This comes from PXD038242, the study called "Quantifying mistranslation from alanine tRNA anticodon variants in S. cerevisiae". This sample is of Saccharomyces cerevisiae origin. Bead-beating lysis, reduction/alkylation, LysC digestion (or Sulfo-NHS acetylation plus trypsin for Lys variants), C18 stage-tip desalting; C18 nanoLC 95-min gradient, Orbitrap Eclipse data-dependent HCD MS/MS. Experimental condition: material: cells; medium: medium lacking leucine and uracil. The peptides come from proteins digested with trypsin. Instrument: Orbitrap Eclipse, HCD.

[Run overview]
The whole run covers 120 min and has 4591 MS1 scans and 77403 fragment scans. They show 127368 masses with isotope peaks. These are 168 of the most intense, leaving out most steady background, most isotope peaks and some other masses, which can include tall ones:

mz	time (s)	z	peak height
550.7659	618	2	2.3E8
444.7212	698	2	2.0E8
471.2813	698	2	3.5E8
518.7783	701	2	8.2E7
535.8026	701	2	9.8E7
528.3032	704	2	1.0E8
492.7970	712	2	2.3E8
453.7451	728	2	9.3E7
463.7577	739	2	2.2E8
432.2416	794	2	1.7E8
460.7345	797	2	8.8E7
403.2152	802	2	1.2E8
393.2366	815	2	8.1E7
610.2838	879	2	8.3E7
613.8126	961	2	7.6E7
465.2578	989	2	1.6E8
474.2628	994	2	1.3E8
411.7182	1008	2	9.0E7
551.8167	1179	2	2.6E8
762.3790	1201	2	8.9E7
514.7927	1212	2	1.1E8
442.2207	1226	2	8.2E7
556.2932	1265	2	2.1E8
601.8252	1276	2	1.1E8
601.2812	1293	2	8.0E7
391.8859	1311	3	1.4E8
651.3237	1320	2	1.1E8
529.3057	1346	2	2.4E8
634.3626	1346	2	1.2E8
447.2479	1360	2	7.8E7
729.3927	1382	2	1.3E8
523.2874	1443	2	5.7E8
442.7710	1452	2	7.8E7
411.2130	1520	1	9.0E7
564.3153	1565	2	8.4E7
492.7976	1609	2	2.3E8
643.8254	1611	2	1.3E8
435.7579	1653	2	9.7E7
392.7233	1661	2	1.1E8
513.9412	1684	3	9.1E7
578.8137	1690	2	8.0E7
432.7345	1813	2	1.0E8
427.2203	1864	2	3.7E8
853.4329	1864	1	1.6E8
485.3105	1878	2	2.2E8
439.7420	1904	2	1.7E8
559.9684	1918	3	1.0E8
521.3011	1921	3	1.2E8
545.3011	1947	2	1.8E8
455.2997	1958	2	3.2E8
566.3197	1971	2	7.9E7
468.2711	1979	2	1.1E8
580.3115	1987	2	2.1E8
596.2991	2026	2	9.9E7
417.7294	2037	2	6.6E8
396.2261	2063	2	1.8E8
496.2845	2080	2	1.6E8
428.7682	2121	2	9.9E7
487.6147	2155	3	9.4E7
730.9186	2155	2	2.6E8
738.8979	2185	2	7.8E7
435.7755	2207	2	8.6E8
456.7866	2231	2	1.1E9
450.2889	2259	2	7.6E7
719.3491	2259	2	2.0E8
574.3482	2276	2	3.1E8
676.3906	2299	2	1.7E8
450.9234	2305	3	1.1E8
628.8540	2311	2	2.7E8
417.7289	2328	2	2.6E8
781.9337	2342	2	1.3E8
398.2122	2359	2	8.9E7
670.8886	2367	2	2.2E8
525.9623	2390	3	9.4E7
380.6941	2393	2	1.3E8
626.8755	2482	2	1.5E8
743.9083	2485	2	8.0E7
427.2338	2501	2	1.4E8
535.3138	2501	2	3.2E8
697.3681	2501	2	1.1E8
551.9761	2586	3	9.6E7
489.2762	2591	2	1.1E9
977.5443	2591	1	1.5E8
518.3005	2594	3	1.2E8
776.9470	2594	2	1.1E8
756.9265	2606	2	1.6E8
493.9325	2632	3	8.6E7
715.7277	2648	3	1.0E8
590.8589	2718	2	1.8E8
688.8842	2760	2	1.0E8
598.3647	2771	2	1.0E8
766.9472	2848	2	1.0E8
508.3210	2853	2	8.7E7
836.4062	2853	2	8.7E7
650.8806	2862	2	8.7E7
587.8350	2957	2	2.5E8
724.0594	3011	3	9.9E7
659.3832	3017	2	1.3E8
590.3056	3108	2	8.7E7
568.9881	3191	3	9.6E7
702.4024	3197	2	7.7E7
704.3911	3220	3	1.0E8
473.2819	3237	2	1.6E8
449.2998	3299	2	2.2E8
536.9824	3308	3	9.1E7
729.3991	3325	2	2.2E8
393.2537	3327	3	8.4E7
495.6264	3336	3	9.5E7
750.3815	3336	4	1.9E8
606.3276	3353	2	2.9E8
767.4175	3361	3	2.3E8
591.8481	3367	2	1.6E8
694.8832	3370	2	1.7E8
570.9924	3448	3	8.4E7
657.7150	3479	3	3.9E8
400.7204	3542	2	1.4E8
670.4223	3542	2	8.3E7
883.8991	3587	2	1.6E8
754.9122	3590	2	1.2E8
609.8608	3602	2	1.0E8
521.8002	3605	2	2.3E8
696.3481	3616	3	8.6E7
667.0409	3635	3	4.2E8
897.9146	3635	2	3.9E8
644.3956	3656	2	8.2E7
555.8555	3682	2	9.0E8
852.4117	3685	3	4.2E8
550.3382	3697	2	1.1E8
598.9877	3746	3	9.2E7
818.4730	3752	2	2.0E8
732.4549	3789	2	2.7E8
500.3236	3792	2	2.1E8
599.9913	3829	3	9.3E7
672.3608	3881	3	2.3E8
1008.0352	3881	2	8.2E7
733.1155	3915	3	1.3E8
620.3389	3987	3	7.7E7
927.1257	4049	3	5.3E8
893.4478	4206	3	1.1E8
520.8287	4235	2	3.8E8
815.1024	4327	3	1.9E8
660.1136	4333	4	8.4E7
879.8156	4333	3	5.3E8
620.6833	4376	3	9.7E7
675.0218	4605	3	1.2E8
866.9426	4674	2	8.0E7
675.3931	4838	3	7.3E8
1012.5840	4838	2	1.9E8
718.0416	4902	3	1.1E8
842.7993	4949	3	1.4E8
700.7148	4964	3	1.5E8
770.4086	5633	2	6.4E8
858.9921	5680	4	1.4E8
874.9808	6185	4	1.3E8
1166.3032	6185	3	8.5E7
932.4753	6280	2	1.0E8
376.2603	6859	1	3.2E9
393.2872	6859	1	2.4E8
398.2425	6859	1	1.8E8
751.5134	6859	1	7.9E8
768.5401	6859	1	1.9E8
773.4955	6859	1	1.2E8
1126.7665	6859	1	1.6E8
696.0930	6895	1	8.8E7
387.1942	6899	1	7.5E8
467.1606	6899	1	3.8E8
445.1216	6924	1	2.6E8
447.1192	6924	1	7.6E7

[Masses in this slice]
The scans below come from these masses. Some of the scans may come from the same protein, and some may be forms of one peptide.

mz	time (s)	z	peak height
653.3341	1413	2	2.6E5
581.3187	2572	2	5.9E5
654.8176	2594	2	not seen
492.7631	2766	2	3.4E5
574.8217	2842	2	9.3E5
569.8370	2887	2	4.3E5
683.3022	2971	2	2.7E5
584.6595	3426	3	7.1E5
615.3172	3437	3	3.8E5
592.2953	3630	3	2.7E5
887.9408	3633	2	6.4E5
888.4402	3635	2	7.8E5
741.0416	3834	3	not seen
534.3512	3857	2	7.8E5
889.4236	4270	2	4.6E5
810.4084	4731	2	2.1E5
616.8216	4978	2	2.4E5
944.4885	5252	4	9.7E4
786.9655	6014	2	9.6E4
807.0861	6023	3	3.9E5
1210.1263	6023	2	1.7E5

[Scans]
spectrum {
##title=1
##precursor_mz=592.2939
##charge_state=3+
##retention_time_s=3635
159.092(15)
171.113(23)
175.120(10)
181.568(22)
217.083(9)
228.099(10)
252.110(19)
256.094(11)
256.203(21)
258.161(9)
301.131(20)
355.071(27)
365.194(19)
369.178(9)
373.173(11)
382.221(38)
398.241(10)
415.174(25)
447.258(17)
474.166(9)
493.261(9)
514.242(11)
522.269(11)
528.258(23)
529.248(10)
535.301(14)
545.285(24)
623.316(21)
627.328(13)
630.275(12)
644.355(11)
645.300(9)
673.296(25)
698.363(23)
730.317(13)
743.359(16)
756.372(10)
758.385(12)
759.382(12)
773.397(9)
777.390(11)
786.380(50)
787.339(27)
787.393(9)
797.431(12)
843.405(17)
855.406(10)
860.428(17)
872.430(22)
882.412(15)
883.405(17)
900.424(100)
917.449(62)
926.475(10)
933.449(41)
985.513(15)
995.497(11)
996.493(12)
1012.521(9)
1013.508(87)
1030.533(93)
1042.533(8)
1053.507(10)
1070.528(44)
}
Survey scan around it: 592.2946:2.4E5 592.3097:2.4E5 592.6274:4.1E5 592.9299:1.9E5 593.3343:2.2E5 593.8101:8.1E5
Leading candidate: EK[Acetyl]DTNIVFYTSPYR
Match confidence: 0.90
Source protein: Broad-range acid phosphatase DET1 (DET1, Q99288)
Explained peaks: {"y1": 175.120, "y4": 522.269, "y5": 623.316, "b5": 630.275, "b6": 743.359, "y6": 786.380, "y7": 933.449}

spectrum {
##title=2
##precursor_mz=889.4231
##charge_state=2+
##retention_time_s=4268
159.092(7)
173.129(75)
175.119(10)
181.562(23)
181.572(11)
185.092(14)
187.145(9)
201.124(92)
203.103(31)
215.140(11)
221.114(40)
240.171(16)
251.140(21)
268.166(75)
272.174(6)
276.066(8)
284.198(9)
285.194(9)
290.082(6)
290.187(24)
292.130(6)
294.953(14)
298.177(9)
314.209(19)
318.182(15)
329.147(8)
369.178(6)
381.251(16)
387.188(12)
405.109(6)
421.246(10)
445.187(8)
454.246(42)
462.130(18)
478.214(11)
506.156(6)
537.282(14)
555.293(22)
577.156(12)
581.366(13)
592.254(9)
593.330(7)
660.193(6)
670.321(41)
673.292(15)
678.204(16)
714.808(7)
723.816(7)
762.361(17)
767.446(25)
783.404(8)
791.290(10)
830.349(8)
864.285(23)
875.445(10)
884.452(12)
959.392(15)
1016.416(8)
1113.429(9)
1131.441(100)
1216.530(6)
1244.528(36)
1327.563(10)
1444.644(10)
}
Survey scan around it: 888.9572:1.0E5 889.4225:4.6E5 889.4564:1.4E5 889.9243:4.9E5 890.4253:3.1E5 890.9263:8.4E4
Leading candidate: TVLPK[Acetyl]WTDC[Carbamidomethyl]EGDLTT
Match confidence: 0.85
Source protein: Broad-range acid phosphatase DET1 (DET1, Q99288)
Explained peaks: {"Imm-W": 159.092, "a2": 173.129, "b2": 201.124, "y2-H2O": 203.103, "y2": 221.114, "b3": 314.209, "internal LPK[Acetyl]": 381.251, "internal GDLT": 387.188, "internal DC[Carbamidomethyl]E": 405.109, "internal PK[Acetyl]W": 454.246, "internal DC[Carbamidomethyl]EG": 462.130, "internal TDC[Carbamidomethyl]E": 506.156, "internal PK[Acetyl]WT": 555.293, "b5": 581.366, "internal PK[Acetyl]WTD": 670.321, "y12-H2O^2+": 723.816, "b6": 767.446, "internal PK[Acetyl]WTDC[Carbamidomethyl]": 830.349, "b12": 1444.644}

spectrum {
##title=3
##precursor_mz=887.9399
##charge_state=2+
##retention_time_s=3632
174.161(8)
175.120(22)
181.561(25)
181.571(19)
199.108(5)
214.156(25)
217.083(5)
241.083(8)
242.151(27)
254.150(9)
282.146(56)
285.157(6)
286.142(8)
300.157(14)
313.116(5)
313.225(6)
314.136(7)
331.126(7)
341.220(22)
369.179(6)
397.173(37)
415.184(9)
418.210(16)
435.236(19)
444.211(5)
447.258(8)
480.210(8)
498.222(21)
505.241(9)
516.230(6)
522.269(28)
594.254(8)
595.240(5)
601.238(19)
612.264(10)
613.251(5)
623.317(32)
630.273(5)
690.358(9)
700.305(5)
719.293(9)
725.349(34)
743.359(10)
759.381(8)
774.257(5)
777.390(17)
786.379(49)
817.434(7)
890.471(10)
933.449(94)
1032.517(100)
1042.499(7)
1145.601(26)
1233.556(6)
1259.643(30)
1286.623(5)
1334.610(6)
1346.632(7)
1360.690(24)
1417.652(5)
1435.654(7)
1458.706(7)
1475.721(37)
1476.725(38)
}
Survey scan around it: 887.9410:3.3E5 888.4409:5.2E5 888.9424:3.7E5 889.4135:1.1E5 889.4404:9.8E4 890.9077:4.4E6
Same neutral mass as scan 1, at another charge and at about the same time. Shared peaks include that scan's b5, b6, y1, y4, y5, y6 and y7.
Leading candidate: EK[Acetyl]DTNIVFYTSPYR
Match confidence: 0.95
Source protein: Broad-range acid phosphatase DET1 (DET1, Q99288)
Explained peaks: {"y1": 175.120, "internal DT": 217.083, "b2-H2O": 282.146, "internal K[Acetyl]D": 286.142, "b2": 300.157, "internal DTN-H2O": 313.116, "internal DTN": 331.126, "b3-H2O": 397.173, "b3": 415.184, "y3-NH3": 418.210, "y3": 435.236, "internal DTNI": 444.211, "b4-H2O": 498.222, "y4-NH3": 505.241, "b4": 516.230, "y4": 522.269, "b5-H2O": 612.264, "b5-NH3": 613.251, "y5": 623.317, "b5": 630.273, "b6-H2O": 725.349, "b6": 743.359, "y6": 786.379, "y7": 933.449, "y8": 1032.517, "y9": 1145.601, "y10": 1259.643, "y11": 1360.690, "y12-NH3": 1458.706, "y12": 1475.721, "y12 isotope": 1476.725}

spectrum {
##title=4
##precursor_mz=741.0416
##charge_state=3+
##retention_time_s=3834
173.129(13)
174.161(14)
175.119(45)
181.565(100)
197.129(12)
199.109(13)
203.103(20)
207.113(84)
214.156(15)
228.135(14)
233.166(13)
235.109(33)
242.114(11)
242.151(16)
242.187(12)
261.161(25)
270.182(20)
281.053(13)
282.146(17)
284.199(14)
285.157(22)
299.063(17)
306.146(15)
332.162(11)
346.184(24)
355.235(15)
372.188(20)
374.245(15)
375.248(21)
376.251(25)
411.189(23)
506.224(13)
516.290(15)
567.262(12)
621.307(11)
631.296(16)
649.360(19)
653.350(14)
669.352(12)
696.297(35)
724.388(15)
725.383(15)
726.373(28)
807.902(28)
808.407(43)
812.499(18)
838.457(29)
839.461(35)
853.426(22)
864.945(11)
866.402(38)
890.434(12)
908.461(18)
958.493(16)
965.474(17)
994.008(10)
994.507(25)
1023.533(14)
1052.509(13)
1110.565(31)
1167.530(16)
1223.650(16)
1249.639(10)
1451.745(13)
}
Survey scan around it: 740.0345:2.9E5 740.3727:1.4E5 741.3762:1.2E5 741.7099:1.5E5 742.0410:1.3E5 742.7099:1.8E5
Leading candidate: SFATSIYNNLSK[Acetyl]EAHK[Acetyl]GNR
Match confidence: 0.90
Source protein: eIF-2-alpha kinase GCN2 (GCN2, P15442)
Explained peaks: {"y1": 175.119, "a2": 207.113, "b2": 235.109, "b3": 306.146, "y3": 346.184, "y4": 516.290, "y5": 653.350, "y11^2+": 669.352, "y6": 724.388, "y12^2+": 726.373, "y13^2+": 807.902, "y13^2+ isotope": 808.407, "y7": 853.426, "b8-H2O": 866.402, "y16^2+": 958.493, "y17^2+": 994.008, "y8": 1023.533, "y9": 1110.565, "y10": 1223.650, "y12": 1451.745}

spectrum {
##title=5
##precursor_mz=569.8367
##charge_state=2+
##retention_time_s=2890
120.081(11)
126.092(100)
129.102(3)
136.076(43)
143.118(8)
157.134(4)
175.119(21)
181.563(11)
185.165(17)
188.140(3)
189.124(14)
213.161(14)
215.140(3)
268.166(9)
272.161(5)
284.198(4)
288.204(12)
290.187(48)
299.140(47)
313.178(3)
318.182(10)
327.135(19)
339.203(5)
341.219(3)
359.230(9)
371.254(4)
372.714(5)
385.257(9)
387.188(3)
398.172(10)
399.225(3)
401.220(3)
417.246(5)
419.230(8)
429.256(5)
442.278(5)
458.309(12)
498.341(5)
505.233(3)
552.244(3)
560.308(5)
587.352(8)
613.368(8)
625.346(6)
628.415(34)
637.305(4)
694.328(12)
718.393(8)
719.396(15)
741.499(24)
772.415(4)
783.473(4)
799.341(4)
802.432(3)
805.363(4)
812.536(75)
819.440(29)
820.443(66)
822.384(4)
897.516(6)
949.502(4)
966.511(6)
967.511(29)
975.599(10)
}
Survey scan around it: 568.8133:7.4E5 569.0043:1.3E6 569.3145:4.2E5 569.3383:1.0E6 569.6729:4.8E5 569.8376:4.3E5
Leading candidate: YYAIK[Acetyl]K[Acetyl]IR
Match confidence: 0.90
Source protein: eIF-2-alpha kinase GCN2 (GCN2, P15442)
Explained peaks: {"Imm-K(ac)-NH3": 126.092, "Imm-Y": 136.076, "Imm-K(ac)": 143.118, "y1": 175.119, "y2": 288.204, "a2": 299.140, "b2": 327.135, "y5^2+": 371.254, "b3": 398.172, "y3": 458.309, "y4": 628.415, "y5": 741.499, "y6": 812.536, "y7": 975.599}

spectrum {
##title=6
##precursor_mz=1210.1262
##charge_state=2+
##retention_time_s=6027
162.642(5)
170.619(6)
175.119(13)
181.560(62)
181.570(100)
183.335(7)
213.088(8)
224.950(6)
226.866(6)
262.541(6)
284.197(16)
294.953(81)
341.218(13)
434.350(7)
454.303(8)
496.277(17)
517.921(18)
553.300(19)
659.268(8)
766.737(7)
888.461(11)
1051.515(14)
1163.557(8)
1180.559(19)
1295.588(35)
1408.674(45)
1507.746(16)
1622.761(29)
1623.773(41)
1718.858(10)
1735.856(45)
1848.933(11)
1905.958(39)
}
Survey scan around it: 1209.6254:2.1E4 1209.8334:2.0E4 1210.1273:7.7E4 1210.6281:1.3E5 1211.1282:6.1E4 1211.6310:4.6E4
Leading candidate: ETLK[Acetyl]GILDVIDEYNELNSGVR
Match confidence: 0.98
Source protein: Broad-range acid phosphatase DET1 (DET1, Q99288)
Explained peaks: {"y1": 175.119, "b2-H2O": 213.088, "internal LK[Acetyl]": 284.197, "internal LK[Acetyl]G": 341.218, "internal LK[Acetyl]GI": 454.303, "b4-H2O": 496.277, "b5-H2O": 553.300, "y8": 888.461, "y9": 1051.515, "y10": 1180.559, "y11": 1295.588, "y12": 1408.674, "y13": 1507.746, "y14": 1622.761, "y14 isotope": 1623.773, "y15": 1735.856, "y16": 1848.933, "y17": 1905.958}

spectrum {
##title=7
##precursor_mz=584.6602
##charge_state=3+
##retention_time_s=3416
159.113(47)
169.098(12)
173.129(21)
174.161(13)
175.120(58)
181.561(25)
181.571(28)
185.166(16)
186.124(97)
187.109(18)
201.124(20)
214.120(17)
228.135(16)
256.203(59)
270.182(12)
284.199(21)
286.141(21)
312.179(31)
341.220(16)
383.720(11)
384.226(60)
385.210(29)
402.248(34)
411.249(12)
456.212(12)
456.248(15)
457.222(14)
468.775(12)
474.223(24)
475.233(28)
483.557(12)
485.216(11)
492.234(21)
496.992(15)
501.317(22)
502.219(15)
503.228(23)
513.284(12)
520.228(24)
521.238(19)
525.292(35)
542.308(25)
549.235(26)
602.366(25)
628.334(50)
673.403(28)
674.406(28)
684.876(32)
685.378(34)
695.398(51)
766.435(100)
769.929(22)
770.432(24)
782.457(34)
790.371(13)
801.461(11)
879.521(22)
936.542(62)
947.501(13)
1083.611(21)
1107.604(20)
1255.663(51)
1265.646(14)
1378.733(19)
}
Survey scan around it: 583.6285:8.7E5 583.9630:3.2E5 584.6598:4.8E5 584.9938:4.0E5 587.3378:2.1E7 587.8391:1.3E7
Leading candidate: NVK[Acetyl]IGDFGLAK[Acetyl]NVHR
Match confidence: 0.90
Source protein: eIF-2-alpha kinase GCN2 (GCN2, P15442)
Explained peaks: {"y1": 175.120, "a2": 186.124, "b2": 214.120, "internal K[Acetyl]I-CO": 256.203, "internal VK[Acetyl]": 270.182, "internal K[Acetyl]I": 284.199, "internal IGD": 286.141, "y2": 312.179, "internal K[Acetyl]IG": 341.220, "y6^2+": 383.720, "b3": 384.226, "y3": 411.249, "internal K[Acetyl]IGD": 456.248, "y8^2+": 468.775, "y4": 525.292, "y9^2+": 542.308, "y11^2+": 628.334, "y12^2+": 684.876, "y12^2+ isotope": 685.378, "y5": 695.398, "y6": 766.435, "y13^2+": 769.929, "y13^2+ isotope": 770.432, "y7": 879.521, "y8": 936.542, "y9": 1083.611, "y11": 1255.663}

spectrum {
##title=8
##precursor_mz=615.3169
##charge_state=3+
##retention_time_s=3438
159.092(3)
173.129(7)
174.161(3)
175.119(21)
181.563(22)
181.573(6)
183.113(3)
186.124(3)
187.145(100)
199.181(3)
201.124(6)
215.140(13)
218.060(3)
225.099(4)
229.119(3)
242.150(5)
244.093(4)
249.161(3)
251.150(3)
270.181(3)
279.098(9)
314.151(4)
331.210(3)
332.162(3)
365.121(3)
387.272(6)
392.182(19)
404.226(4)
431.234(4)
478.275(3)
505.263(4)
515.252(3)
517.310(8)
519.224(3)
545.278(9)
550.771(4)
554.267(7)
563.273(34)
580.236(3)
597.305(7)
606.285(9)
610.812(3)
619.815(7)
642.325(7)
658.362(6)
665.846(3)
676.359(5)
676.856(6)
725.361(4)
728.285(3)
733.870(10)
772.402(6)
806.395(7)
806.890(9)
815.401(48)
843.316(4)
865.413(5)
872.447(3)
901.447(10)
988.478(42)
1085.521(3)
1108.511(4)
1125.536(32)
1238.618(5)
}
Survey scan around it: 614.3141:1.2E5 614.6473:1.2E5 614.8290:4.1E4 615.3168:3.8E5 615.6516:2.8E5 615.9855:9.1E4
Leading candidate: TLYDLIHSENLNQQR
Match confidence: 0.99
Source protein: eIF-2-alpha kinase GCN2 (GCN2, P15442)
Explained peaks: {"y1": 175.119, "a2": 187.145, "internal DL-CO": 201.124, "b2": 215.140, "internal HS": 225.099, "internal DL": 229.119, "internal EN": 244.093, "internal IH": 251.150, "internal YD": 279.098, "internal LYD": 392.182, "y3": 431.234, "internal LYDL": 505.263, "y4": 545.278, "y9-H2O^2+": 554.267, "y9^2+": 563.273, "y10-H2O^2+": 610.812, "y10^2+": 619.815, "y5": 658.362, "y11^2+": 676.359, "y11^2+ isotope": 676.856, "y12-NH3^2+": 725.361, "y12^2+": 733.870, "y6": 772.402, "y13-H2O^2+": 806.395, "y13-NH3^2+": 806.890, "y13^2+": 815.401, "y7": 901.447, "y8": 988.478, "y9-NH3": 1108.511, "y9": 1125.536, "y10": 1238.618}

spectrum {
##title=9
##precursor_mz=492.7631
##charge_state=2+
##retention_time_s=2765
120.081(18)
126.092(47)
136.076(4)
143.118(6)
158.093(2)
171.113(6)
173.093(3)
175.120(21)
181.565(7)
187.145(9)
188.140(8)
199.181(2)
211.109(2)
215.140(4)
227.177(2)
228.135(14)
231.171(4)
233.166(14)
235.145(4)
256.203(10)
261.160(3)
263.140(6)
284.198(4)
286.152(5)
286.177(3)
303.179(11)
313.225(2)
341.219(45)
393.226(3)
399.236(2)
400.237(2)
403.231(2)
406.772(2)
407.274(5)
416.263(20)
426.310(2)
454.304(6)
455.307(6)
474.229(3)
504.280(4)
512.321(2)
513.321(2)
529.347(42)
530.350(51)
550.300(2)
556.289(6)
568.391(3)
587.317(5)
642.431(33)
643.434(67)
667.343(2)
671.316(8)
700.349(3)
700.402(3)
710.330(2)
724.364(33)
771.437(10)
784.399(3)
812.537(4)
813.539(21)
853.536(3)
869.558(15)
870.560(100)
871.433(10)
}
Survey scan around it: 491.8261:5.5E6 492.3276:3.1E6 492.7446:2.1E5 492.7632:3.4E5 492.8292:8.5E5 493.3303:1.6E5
Leading candidate: LFGYTVER
Match confidence: 0.99
Source protein: eIF-2-alpha kinase GCN2 (GCN2, P15442)
Explained peaks: {"Imm-F": 120.081, "Imm-Y": 136.076, "y1-NH3": 158.093, "y1": 175.120, "a2": 233.166, "b2": 261.160, "y2-H2O": 286.152, "y3": 403.231, "y4": 504.280, "y5": 667.343, "y6": 724.364, "y7": 871.433}
Likely co-fragmented peptide: TLALISPDR [z=2] - b2 215.140, b3 286.177, y4 474.229, y5 587.317, y6 700.402, y7 771.437

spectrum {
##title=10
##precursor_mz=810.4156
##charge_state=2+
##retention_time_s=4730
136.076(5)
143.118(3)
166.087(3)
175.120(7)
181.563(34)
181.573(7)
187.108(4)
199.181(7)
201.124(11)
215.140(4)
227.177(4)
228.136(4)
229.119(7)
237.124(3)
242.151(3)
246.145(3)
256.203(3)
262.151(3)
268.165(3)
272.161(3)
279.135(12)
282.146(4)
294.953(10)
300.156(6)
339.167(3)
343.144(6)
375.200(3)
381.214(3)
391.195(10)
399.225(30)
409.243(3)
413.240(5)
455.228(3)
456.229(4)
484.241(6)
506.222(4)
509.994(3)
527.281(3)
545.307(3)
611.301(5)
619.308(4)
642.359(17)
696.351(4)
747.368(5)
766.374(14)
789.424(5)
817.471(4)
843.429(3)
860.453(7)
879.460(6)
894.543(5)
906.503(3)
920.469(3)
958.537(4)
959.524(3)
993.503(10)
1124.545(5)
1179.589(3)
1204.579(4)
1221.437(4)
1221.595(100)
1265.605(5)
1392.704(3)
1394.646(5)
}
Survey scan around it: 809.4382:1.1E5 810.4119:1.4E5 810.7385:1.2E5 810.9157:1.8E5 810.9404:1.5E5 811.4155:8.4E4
Leading candidate: DLK[Acetyl]PMNIFIDESR
Match confidence: 0.99
Source protein: eIF-2-alpha kinase GCN2 (GCN2, P15442)
Explained peaks: {"Imm-K(ac)": 143.118, "y1": 175.120, "a2": 201.124, "internal NI": 228.136, "b2": 229.119, "y2": 262.151, "internal K[Acetyl]P": 268.165, "internal PMN": 343.144, "b3-H2O": 381.214, "y3": 391.195, "b3": 399.225, "internal PMNI": 456.229, "y4": 506.222, "y10^2+": 611.301, "y5": 619.308, "y11^2+": 696.351, "y6": 766.374, "y7": 879.460, "y8": 993.503, "y9": 1124.545, "y10-NH3": 1204.579, "y10": 1221.595}

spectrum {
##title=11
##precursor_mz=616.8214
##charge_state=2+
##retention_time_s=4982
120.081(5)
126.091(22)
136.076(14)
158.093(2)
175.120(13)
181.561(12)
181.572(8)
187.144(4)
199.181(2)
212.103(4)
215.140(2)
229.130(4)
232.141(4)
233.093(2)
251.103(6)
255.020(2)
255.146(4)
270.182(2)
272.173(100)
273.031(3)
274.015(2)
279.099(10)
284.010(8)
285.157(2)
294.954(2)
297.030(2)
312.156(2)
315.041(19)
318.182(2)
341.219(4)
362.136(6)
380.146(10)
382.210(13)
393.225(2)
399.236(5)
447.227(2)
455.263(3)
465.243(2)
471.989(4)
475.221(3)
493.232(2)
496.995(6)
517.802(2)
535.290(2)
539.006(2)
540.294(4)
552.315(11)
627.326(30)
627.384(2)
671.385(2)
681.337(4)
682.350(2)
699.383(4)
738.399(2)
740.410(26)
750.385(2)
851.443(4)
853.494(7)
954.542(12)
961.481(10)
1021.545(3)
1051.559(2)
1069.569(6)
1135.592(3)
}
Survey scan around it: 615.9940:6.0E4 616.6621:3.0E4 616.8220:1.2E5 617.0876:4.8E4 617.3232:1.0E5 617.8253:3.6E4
Leading candidate: YDTLISFFAR
Match confidence: 0.99
Source protein: eIF-2-alpha kinase GCN2 (GCN2, P15442)
Explained peaks: {"Imm-F": 120.081, "Imm-Y": 136.076, "y1-NH3": 158.093, "y1": 175.120, "y2-NH3": 229.130, "a2": 251.103, "b2": 279.099, "b3-H2O": 362.136, "b3": 380.146, "y3": 393.225, "b4-H2O": 475.221, "b4": 493.232, "y9^2+": 535.290, "y4": 540.294, "y5": 627.326, "y6": 740.410, "y7": 853.494, "y8": 954.542, "y9-H2O": 1051.559, "y9": 1069.569}

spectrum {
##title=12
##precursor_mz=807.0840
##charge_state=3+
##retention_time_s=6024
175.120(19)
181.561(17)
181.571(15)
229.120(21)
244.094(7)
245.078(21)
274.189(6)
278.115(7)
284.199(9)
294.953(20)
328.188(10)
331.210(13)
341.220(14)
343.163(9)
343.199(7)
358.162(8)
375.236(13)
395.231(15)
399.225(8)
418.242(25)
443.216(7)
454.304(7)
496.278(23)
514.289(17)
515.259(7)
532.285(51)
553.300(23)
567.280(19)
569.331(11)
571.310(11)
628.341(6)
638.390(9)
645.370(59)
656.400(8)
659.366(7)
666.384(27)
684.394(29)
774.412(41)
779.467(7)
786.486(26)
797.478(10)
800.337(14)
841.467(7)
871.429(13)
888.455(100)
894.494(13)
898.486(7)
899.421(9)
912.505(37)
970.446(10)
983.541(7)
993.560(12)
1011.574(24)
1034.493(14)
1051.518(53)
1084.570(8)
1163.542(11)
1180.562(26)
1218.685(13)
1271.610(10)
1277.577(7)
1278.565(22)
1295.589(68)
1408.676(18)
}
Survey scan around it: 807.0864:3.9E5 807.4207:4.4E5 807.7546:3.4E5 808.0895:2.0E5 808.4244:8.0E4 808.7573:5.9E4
Same neutral mass as scan 6, at another charge and at about the same time. Shared peaks include scan 6's y1, y8, y9, y10, y11 and y12.
Leading candidate: ETLK[Acetyl]GILDVIDEYNELNSGVR
Match confidence: 0.99
Source protein: Broad-range acid phosphatase DET1 (DET1, Q99288)
Explained peaks: {"y1": 175.120, "internal LD": 229.120, "internal NE": 244.094, "internal DE": 245.078, "y2": 274.189, "internal YN": 278.115, "internal LK[Acetyl]": 284.199, "internal LDV": 328.188, "y3": 331.210, "internal LK[Acetyl]G": 341.220, "internal IDE": 358.162, "internal GILD": 399.225, "y4": 418.242, "internal DVID": 443.216, "internal LK[Acetyl]GI": 454.304, "b4-H2O": 496.278, "b4": 514.289, "y5-NH3": 515.259, "y5": 532.285, "b5-H2O": 553.300, "b5": 571.310, "y6-NH3": 628.341, "y6": 645.370, "a6": 656.400, "b6-H2O": 666.384, "b6": 684.394, "y7": 774.412, "b7-H2O": 779.467, "b7": 797.478, "y8-NH3": 871.429, "y8": 888.455, "b8-H2O": 894.494, "b8": 912.505, "b9-H2O": 993.560, "b9": 1011.574, "y9-NH3": 1034.493, "y9": 1051.518, "y10-NH3": 1163.542, "y10": 1180.562, "y11-H2O": 1277.577, "y11-NH3": 1278.565, "y11": 1295.589, "y12": 1408.676}

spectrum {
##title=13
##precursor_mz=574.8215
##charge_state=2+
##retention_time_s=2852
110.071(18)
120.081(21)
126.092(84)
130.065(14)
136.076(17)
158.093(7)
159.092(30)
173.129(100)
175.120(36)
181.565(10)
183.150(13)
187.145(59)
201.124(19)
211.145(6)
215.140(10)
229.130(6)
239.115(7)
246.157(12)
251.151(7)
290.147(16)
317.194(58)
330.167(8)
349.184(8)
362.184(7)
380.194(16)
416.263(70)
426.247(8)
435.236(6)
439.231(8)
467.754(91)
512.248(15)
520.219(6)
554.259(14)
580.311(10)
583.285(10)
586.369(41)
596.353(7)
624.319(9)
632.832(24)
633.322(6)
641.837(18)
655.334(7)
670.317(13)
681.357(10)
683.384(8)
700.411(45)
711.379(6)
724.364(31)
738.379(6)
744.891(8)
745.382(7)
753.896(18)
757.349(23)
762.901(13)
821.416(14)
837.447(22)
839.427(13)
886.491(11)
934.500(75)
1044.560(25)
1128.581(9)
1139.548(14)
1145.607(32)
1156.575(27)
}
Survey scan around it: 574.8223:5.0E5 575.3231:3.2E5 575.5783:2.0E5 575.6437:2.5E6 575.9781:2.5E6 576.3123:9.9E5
Leading candidate: TLPLK[Acetyl]DYTR
Match confidence: 0.95
Source protein: Broad-range acid phosphatase DET1 (DET1, Q99288)
Explained peaks: {"Imm-K(ac)-NH3": 126.092, "Imm-Y": 136.076, "y1-NH3": 158.093, "y1": 175.120, "a2": 187.145, "b2": 215.140, "y3": 439.231, "y7^2+": 467.754, "y4": 554.259, "y5": 724.364, "y6": 837.447, "y7": 934.500}

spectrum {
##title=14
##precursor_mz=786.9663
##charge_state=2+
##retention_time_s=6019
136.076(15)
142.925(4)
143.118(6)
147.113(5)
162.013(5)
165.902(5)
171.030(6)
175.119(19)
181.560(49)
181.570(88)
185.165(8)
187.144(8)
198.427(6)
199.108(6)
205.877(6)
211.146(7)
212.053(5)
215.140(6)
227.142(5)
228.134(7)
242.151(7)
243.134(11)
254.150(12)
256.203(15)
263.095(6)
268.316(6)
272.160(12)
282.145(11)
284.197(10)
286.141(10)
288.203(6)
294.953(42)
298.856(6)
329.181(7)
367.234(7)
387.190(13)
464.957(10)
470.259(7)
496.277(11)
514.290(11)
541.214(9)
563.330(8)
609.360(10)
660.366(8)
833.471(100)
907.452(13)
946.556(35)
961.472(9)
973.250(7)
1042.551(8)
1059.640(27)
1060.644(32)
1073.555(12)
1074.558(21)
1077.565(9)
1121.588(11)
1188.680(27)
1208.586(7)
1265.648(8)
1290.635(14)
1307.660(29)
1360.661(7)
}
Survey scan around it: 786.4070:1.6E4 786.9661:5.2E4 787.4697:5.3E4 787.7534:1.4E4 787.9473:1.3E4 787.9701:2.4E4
Leading candidate: LGTLELLPMK[Acetyl]FLR
Match confidence: 0.99
Source protein: eIF-2-alpha kinase GCN2 (GCN2, P15442)
Explained peaks: {"a2": 143.118, "y1": 175.119, "b3-H2O": 254.150, "b3": 272.160, "y2": 288.203, "b4-H2O": 367.234, "b5-H2O": 496.277, "b5": 514.290, "b6-H2O": 609.360, "y6": 833.471, "y7": 946.556, "y8": 1059.640, "y8 isotope": 1060.644, "y9": 1188.680}

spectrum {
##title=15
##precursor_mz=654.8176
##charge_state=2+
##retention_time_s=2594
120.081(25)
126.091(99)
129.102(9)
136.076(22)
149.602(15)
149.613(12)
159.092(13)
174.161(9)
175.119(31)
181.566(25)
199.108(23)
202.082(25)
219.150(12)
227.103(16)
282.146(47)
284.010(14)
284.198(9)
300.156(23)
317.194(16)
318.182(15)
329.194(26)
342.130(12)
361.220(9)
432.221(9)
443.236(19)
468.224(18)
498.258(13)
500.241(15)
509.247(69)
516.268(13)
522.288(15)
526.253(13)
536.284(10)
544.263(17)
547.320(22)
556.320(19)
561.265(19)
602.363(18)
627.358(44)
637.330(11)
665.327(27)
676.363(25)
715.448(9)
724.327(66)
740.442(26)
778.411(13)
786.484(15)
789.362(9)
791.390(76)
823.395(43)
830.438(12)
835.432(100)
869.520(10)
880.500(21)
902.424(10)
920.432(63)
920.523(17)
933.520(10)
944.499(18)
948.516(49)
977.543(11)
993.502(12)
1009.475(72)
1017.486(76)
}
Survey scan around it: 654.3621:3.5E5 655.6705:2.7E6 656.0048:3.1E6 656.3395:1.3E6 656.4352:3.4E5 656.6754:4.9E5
Leading candidate: EK[Acetyl]WVYEDAAR
Match confidence: 0.99
Source protein: eIF-2-alpha kinase GCN2 (GCN2, P15442)
Explained peaks: {"Imm-K(ac)-NH3": 126.091, "Imm-Y": 136.076, "Imm-W": 159.092, "y1": 175.119, "b2-H2O": 282.146, "b2": 300.156, "y3": 317.194, "y4": 432.221, "b3-H2O": 468.224, "y5": 561.265, "y6": 724.327, "y7": 823.395, "y8": 1009.475}

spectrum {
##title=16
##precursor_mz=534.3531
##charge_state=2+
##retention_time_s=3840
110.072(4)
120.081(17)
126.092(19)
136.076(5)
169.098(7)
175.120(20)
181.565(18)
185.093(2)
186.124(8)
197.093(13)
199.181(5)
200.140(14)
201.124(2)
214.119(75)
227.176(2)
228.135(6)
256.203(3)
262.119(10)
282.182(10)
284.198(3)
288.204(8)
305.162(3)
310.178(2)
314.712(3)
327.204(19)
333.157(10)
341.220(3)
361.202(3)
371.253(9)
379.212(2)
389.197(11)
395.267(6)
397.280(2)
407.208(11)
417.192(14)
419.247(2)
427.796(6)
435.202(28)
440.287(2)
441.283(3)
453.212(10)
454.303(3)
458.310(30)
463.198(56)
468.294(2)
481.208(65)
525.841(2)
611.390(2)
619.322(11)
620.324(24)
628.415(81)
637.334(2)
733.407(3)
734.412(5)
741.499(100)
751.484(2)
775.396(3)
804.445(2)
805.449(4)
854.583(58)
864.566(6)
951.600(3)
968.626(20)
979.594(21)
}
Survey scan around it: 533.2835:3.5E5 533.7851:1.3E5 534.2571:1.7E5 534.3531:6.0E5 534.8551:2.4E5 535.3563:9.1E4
Leading candidate: VNILK[Acetyl]K[Acetyl]LR
Match confidence: 0.90
Source protein: eIF-2-alpha kinase GCN2 (GCN2, P15442)
Explained peaks: {"Imm-K(ac)-NH3": 126.092, "y1": 175.120, "a2": 186.124, "b2-NH3": 197.093, "internal IL-CO": 199.181, "internal NI-CO": 200.140, "b2": 214.119, "internal IL": 227.176, "internal NI": 228.135, "internal LK[Acetyl]-CO": 256.203, "internal LK[Acetyl]": 284.198, "y2": 288.204, "b3-NH3": 310.178, "y4^2+": 314.712, "b3": 327.204, "internal K[Acetyl]K[Acetyl]": 341.220, "y5^2+": 371.253, "internal ILK[Acetyl]": 397.280, "y6^2+": 427.796, "b4": 440.287, "y3-NH3": 441.283, "internal LK[Acetyl]K[Acetyl]": 454.303, "y3": 458.310, "precursor-NH3^2+": 525.841, "y4-NH3": 611.390, "y4": 628.415, "y5": 741.499, "y6": 854.583, "y7-NH3": 951.600, "y7": 968.626}

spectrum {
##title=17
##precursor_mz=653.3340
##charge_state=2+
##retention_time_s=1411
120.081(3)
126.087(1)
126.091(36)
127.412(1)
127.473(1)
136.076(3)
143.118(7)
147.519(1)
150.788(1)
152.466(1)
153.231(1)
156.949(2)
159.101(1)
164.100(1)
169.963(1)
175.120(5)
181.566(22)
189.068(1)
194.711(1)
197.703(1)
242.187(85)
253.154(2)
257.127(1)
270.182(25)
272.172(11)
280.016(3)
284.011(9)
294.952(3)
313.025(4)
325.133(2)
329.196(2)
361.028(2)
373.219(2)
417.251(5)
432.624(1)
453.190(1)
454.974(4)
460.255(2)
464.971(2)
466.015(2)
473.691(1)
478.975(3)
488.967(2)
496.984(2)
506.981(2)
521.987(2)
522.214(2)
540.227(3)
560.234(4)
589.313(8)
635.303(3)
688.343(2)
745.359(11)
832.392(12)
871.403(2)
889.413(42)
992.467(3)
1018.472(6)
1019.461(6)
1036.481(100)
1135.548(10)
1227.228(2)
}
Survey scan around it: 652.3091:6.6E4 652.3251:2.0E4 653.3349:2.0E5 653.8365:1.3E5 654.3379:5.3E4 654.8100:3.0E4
Leading candidate: K[Acetyl]VFGSGNNSTPR
Match confidence: 0.99
Source protein: eIF-2-alpha kinase GCN2 (GCN2, P15442)
Explained peaks: {"Imm-F": 120.081, "Imm-K(ac)-NH3": 126.091, "a1": 143.118, "y1": 175.120, "a2": 242.187, "b2-NH3": 253.154, "b2": 270.182, "y2": 272.172, "y3": 373.219, "b3": 417.251, "y4": 460.255, "y6": 688.343, "y7": 745.359, "y8": 832.392, "y9-H2O": 871.403, "y9": 889.413, "y10-H2O": 1018.472, "y10-NH3": 1019.461, "y10": 1036.481, "y11": 1135.548}

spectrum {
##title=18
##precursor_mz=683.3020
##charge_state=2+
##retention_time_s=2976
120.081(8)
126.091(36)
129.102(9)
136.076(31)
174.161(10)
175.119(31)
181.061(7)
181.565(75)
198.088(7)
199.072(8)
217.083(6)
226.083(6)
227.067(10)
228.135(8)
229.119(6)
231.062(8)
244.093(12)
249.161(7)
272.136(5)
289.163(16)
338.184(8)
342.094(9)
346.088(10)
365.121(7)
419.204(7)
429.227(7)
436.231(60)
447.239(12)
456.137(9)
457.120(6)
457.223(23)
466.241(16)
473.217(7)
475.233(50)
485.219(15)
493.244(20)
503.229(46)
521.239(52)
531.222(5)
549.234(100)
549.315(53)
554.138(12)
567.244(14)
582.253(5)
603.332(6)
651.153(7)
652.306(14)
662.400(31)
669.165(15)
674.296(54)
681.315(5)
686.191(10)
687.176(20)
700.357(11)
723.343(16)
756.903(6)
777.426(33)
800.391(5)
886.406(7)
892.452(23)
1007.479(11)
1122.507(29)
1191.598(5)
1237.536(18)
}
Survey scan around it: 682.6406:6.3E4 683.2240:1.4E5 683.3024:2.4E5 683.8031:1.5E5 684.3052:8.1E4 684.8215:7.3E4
Leading candidate: QDDDDDLLFNR
Match confidence: 0.99
Source protein: eIF-2-alpha kinase GCN2 (GCN2, P15442)
Explained peaks: {"Imm-F": 120.081, "y1": 175.119, "b2-H2O": 226.083, "b2-NH3": 227.067, "b2": 244.093, "y2-NH3": 272.136, "y2": 289.163, "b3-NH3": 342.094, "internal DDD": 346.088, "y3-NH3": 419.204, "y3": 436.231, "b4-H2O": 456.137, "b4-NH3": 457.120, "y4": 549.315, "y5": 662.400, "precursor-H2O^2+": 674.296, "b6-H2O": 686.191, "b6-NH3": 687.176, "y6": 777.426, "y7": 892.452, "y8": 1007.479, "y9": 1122.507, "y10": 1237.536}

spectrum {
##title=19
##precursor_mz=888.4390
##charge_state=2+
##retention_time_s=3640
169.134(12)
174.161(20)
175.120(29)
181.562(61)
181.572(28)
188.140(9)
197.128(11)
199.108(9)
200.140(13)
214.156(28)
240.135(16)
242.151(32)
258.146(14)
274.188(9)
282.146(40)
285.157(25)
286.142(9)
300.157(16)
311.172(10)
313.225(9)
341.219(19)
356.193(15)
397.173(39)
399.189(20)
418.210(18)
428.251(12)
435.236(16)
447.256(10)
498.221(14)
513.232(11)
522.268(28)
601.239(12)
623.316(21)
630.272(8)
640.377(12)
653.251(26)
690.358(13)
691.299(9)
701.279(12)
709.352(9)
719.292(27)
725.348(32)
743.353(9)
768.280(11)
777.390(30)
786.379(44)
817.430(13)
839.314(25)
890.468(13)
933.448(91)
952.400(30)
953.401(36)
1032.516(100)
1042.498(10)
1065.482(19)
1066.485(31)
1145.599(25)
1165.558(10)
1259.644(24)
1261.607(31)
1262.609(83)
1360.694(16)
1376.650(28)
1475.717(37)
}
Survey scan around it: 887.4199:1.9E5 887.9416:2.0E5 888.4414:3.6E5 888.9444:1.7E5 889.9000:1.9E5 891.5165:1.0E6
Leading candidate: EK[Acetyl]DTNIVFYTSPYR at M+1
Match confidence: 0.98
Source protein: Broad-range acid phosphatase DET1 (DET1, Q99288)
Explained peaks: {"y1": 175.120, "internal K[Acetyl]D-CO": 258.146, "b2-H2O": 282.146, "internal K[Acetyl]D": 286.142, "b2": 300.157, "b3-H2O": 397.173, "y3-NH3": 418.210, "internal TNIV": 428.251, "y3": 435.236, "b4-H2O": 498.221, "y4": 522.268, "y5": 623.316, "b5": 630.272, "b6-H2O": 725.348, "b6": 743.353, "y6": 786.379, "y7": 933.448, "y8": 1032.516, "y9": 1145.599, "y10": 1259.644, "y11": 1360.694, "y12": 1475.717}

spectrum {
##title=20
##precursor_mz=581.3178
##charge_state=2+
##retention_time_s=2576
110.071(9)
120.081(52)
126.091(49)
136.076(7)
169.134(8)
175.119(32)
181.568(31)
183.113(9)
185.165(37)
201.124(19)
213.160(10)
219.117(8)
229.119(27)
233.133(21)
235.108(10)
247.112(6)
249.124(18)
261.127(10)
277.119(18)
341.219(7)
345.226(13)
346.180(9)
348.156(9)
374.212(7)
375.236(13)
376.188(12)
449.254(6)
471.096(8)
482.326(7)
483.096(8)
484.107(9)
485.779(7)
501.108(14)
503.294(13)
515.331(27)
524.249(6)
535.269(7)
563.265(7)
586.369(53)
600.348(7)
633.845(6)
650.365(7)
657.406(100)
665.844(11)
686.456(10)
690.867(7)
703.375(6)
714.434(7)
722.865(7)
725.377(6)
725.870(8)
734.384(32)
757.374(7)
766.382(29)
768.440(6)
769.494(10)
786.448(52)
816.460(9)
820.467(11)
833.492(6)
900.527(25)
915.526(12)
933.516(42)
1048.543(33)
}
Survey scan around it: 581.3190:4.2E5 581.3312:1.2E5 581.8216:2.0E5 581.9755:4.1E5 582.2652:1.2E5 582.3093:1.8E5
Leading candidate: LDFEAAK[Acetyl]K[Acetyl]R
Match confidence: 0.90
Source protein: eIF-2-alpha kinase GCN2 (GCN2, P15442)
Explained peaks: {"Imm-F": 120.081, "Imm-K(ac)-NH3": 126.091, "y1": 175.119, "a2": 201.124, "b2": 229.119, "internal FE-CO": 249.124, "internal FE": 277.119, "internal K[Acetyl]K[Acetyl]": 341.219, "y2": 345.226, "internal FEA": 348.156, "b3": 376.188, "y3": 515.331, "y4": 586.369, "y5": 657.406, "y6-H2O": 768.440, "y6": 786.448, "y7": 933.516, "y8": 1048.543}

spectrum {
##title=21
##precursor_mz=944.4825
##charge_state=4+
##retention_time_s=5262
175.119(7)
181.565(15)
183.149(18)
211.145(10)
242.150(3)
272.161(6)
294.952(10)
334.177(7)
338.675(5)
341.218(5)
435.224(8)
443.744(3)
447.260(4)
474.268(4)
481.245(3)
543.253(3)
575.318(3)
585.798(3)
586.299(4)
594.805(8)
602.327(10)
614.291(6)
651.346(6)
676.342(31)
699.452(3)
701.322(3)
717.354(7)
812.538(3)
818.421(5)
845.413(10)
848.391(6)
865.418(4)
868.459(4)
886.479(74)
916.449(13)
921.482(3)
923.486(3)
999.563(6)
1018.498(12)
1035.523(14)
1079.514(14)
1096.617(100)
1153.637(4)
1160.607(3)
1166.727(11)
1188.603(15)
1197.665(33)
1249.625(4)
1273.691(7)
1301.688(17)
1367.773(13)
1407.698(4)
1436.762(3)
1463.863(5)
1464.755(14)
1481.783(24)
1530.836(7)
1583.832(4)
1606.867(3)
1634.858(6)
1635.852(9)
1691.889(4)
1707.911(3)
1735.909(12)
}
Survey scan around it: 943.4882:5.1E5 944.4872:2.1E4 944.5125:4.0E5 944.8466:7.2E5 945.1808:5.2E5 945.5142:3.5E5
Leading candidate: not identified

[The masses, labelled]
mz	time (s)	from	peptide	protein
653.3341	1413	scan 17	K[Acetyl]VFGSGNNSTPR	GCN2
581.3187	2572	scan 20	LDFEAAK[Acetyl]K[Acetyl]R	GCN2
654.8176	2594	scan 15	EK[Acetyl]WVYEDAAR	GCN2
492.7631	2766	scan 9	LFGYTVER	GCN2
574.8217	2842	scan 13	TLPLK[Acetyl]DYTR	DET1
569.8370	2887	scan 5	YYAIK[Acetyl]K[Acetyl]IR	GCN2
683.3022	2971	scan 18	QDDDDDLLFNR	GCN2
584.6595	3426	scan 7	NVK[Acetyl]IGDFGLAK[Acetyl]NVHR	GCN2
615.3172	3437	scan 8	TLYDLIHSENLNQQR	GCN2
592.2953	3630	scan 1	EK[Acetyl]DTNIVFYTSPYR	DET1
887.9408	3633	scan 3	EK[Acetyl]DTNIVFYTSPYR	DET1
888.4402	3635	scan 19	EK[Acetyl]DTNIVFYTSPYR at M+1	DET1
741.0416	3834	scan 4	SFATSIYNNLSK[Acetyl]EAHK[Acetyl]GNR	GCN2
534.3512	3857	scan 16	VNILK[Acetyl]K[Acetyl]LR	GCN2
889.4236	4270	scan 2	TVLPK[Acetyl]WTDC[Carbamidomethyl]EGDLTT	DET1
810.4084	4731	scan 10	DLK[Acetyl]PMNIFIDESR	GCN2
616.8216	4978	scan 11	YDTLISFFAR	GCN2
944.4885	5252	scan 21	unknown	-
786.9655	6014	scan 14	LGTLELLPMK[Acetyl]FLR	GCN2
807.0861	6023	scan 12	ETLK[Acetyl]GILDVIDEYNELNSGVR	DET1
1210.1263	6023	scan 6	ETLK[Acetyl]GILDVIDEYNELNSGVR	DET1

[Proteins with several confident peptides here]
- Scans 1, 2, 3, 6, 12, 13 and 19: 4 peptides of Broad-range acid phosphatase DET1 (DET1, Q99288). These scans cover residues 97-105, 109-122, 126-146 and 320-334 of its 334 residues.
- Scans 4, 5, 7, 8, 9, 10, 11, 14, 15, 16, 17, 18 and 20: 13 peptides of eIF-2-alpha kinase GCN2 (GCN2, P15442). These scans cover residues 186-196, 324-331, 516-528, 624-631, 795-809, 835-862, 929-936, 1243-1251, 1326-1335, 1558-1567 and 1610-1640 of its 1659 residues.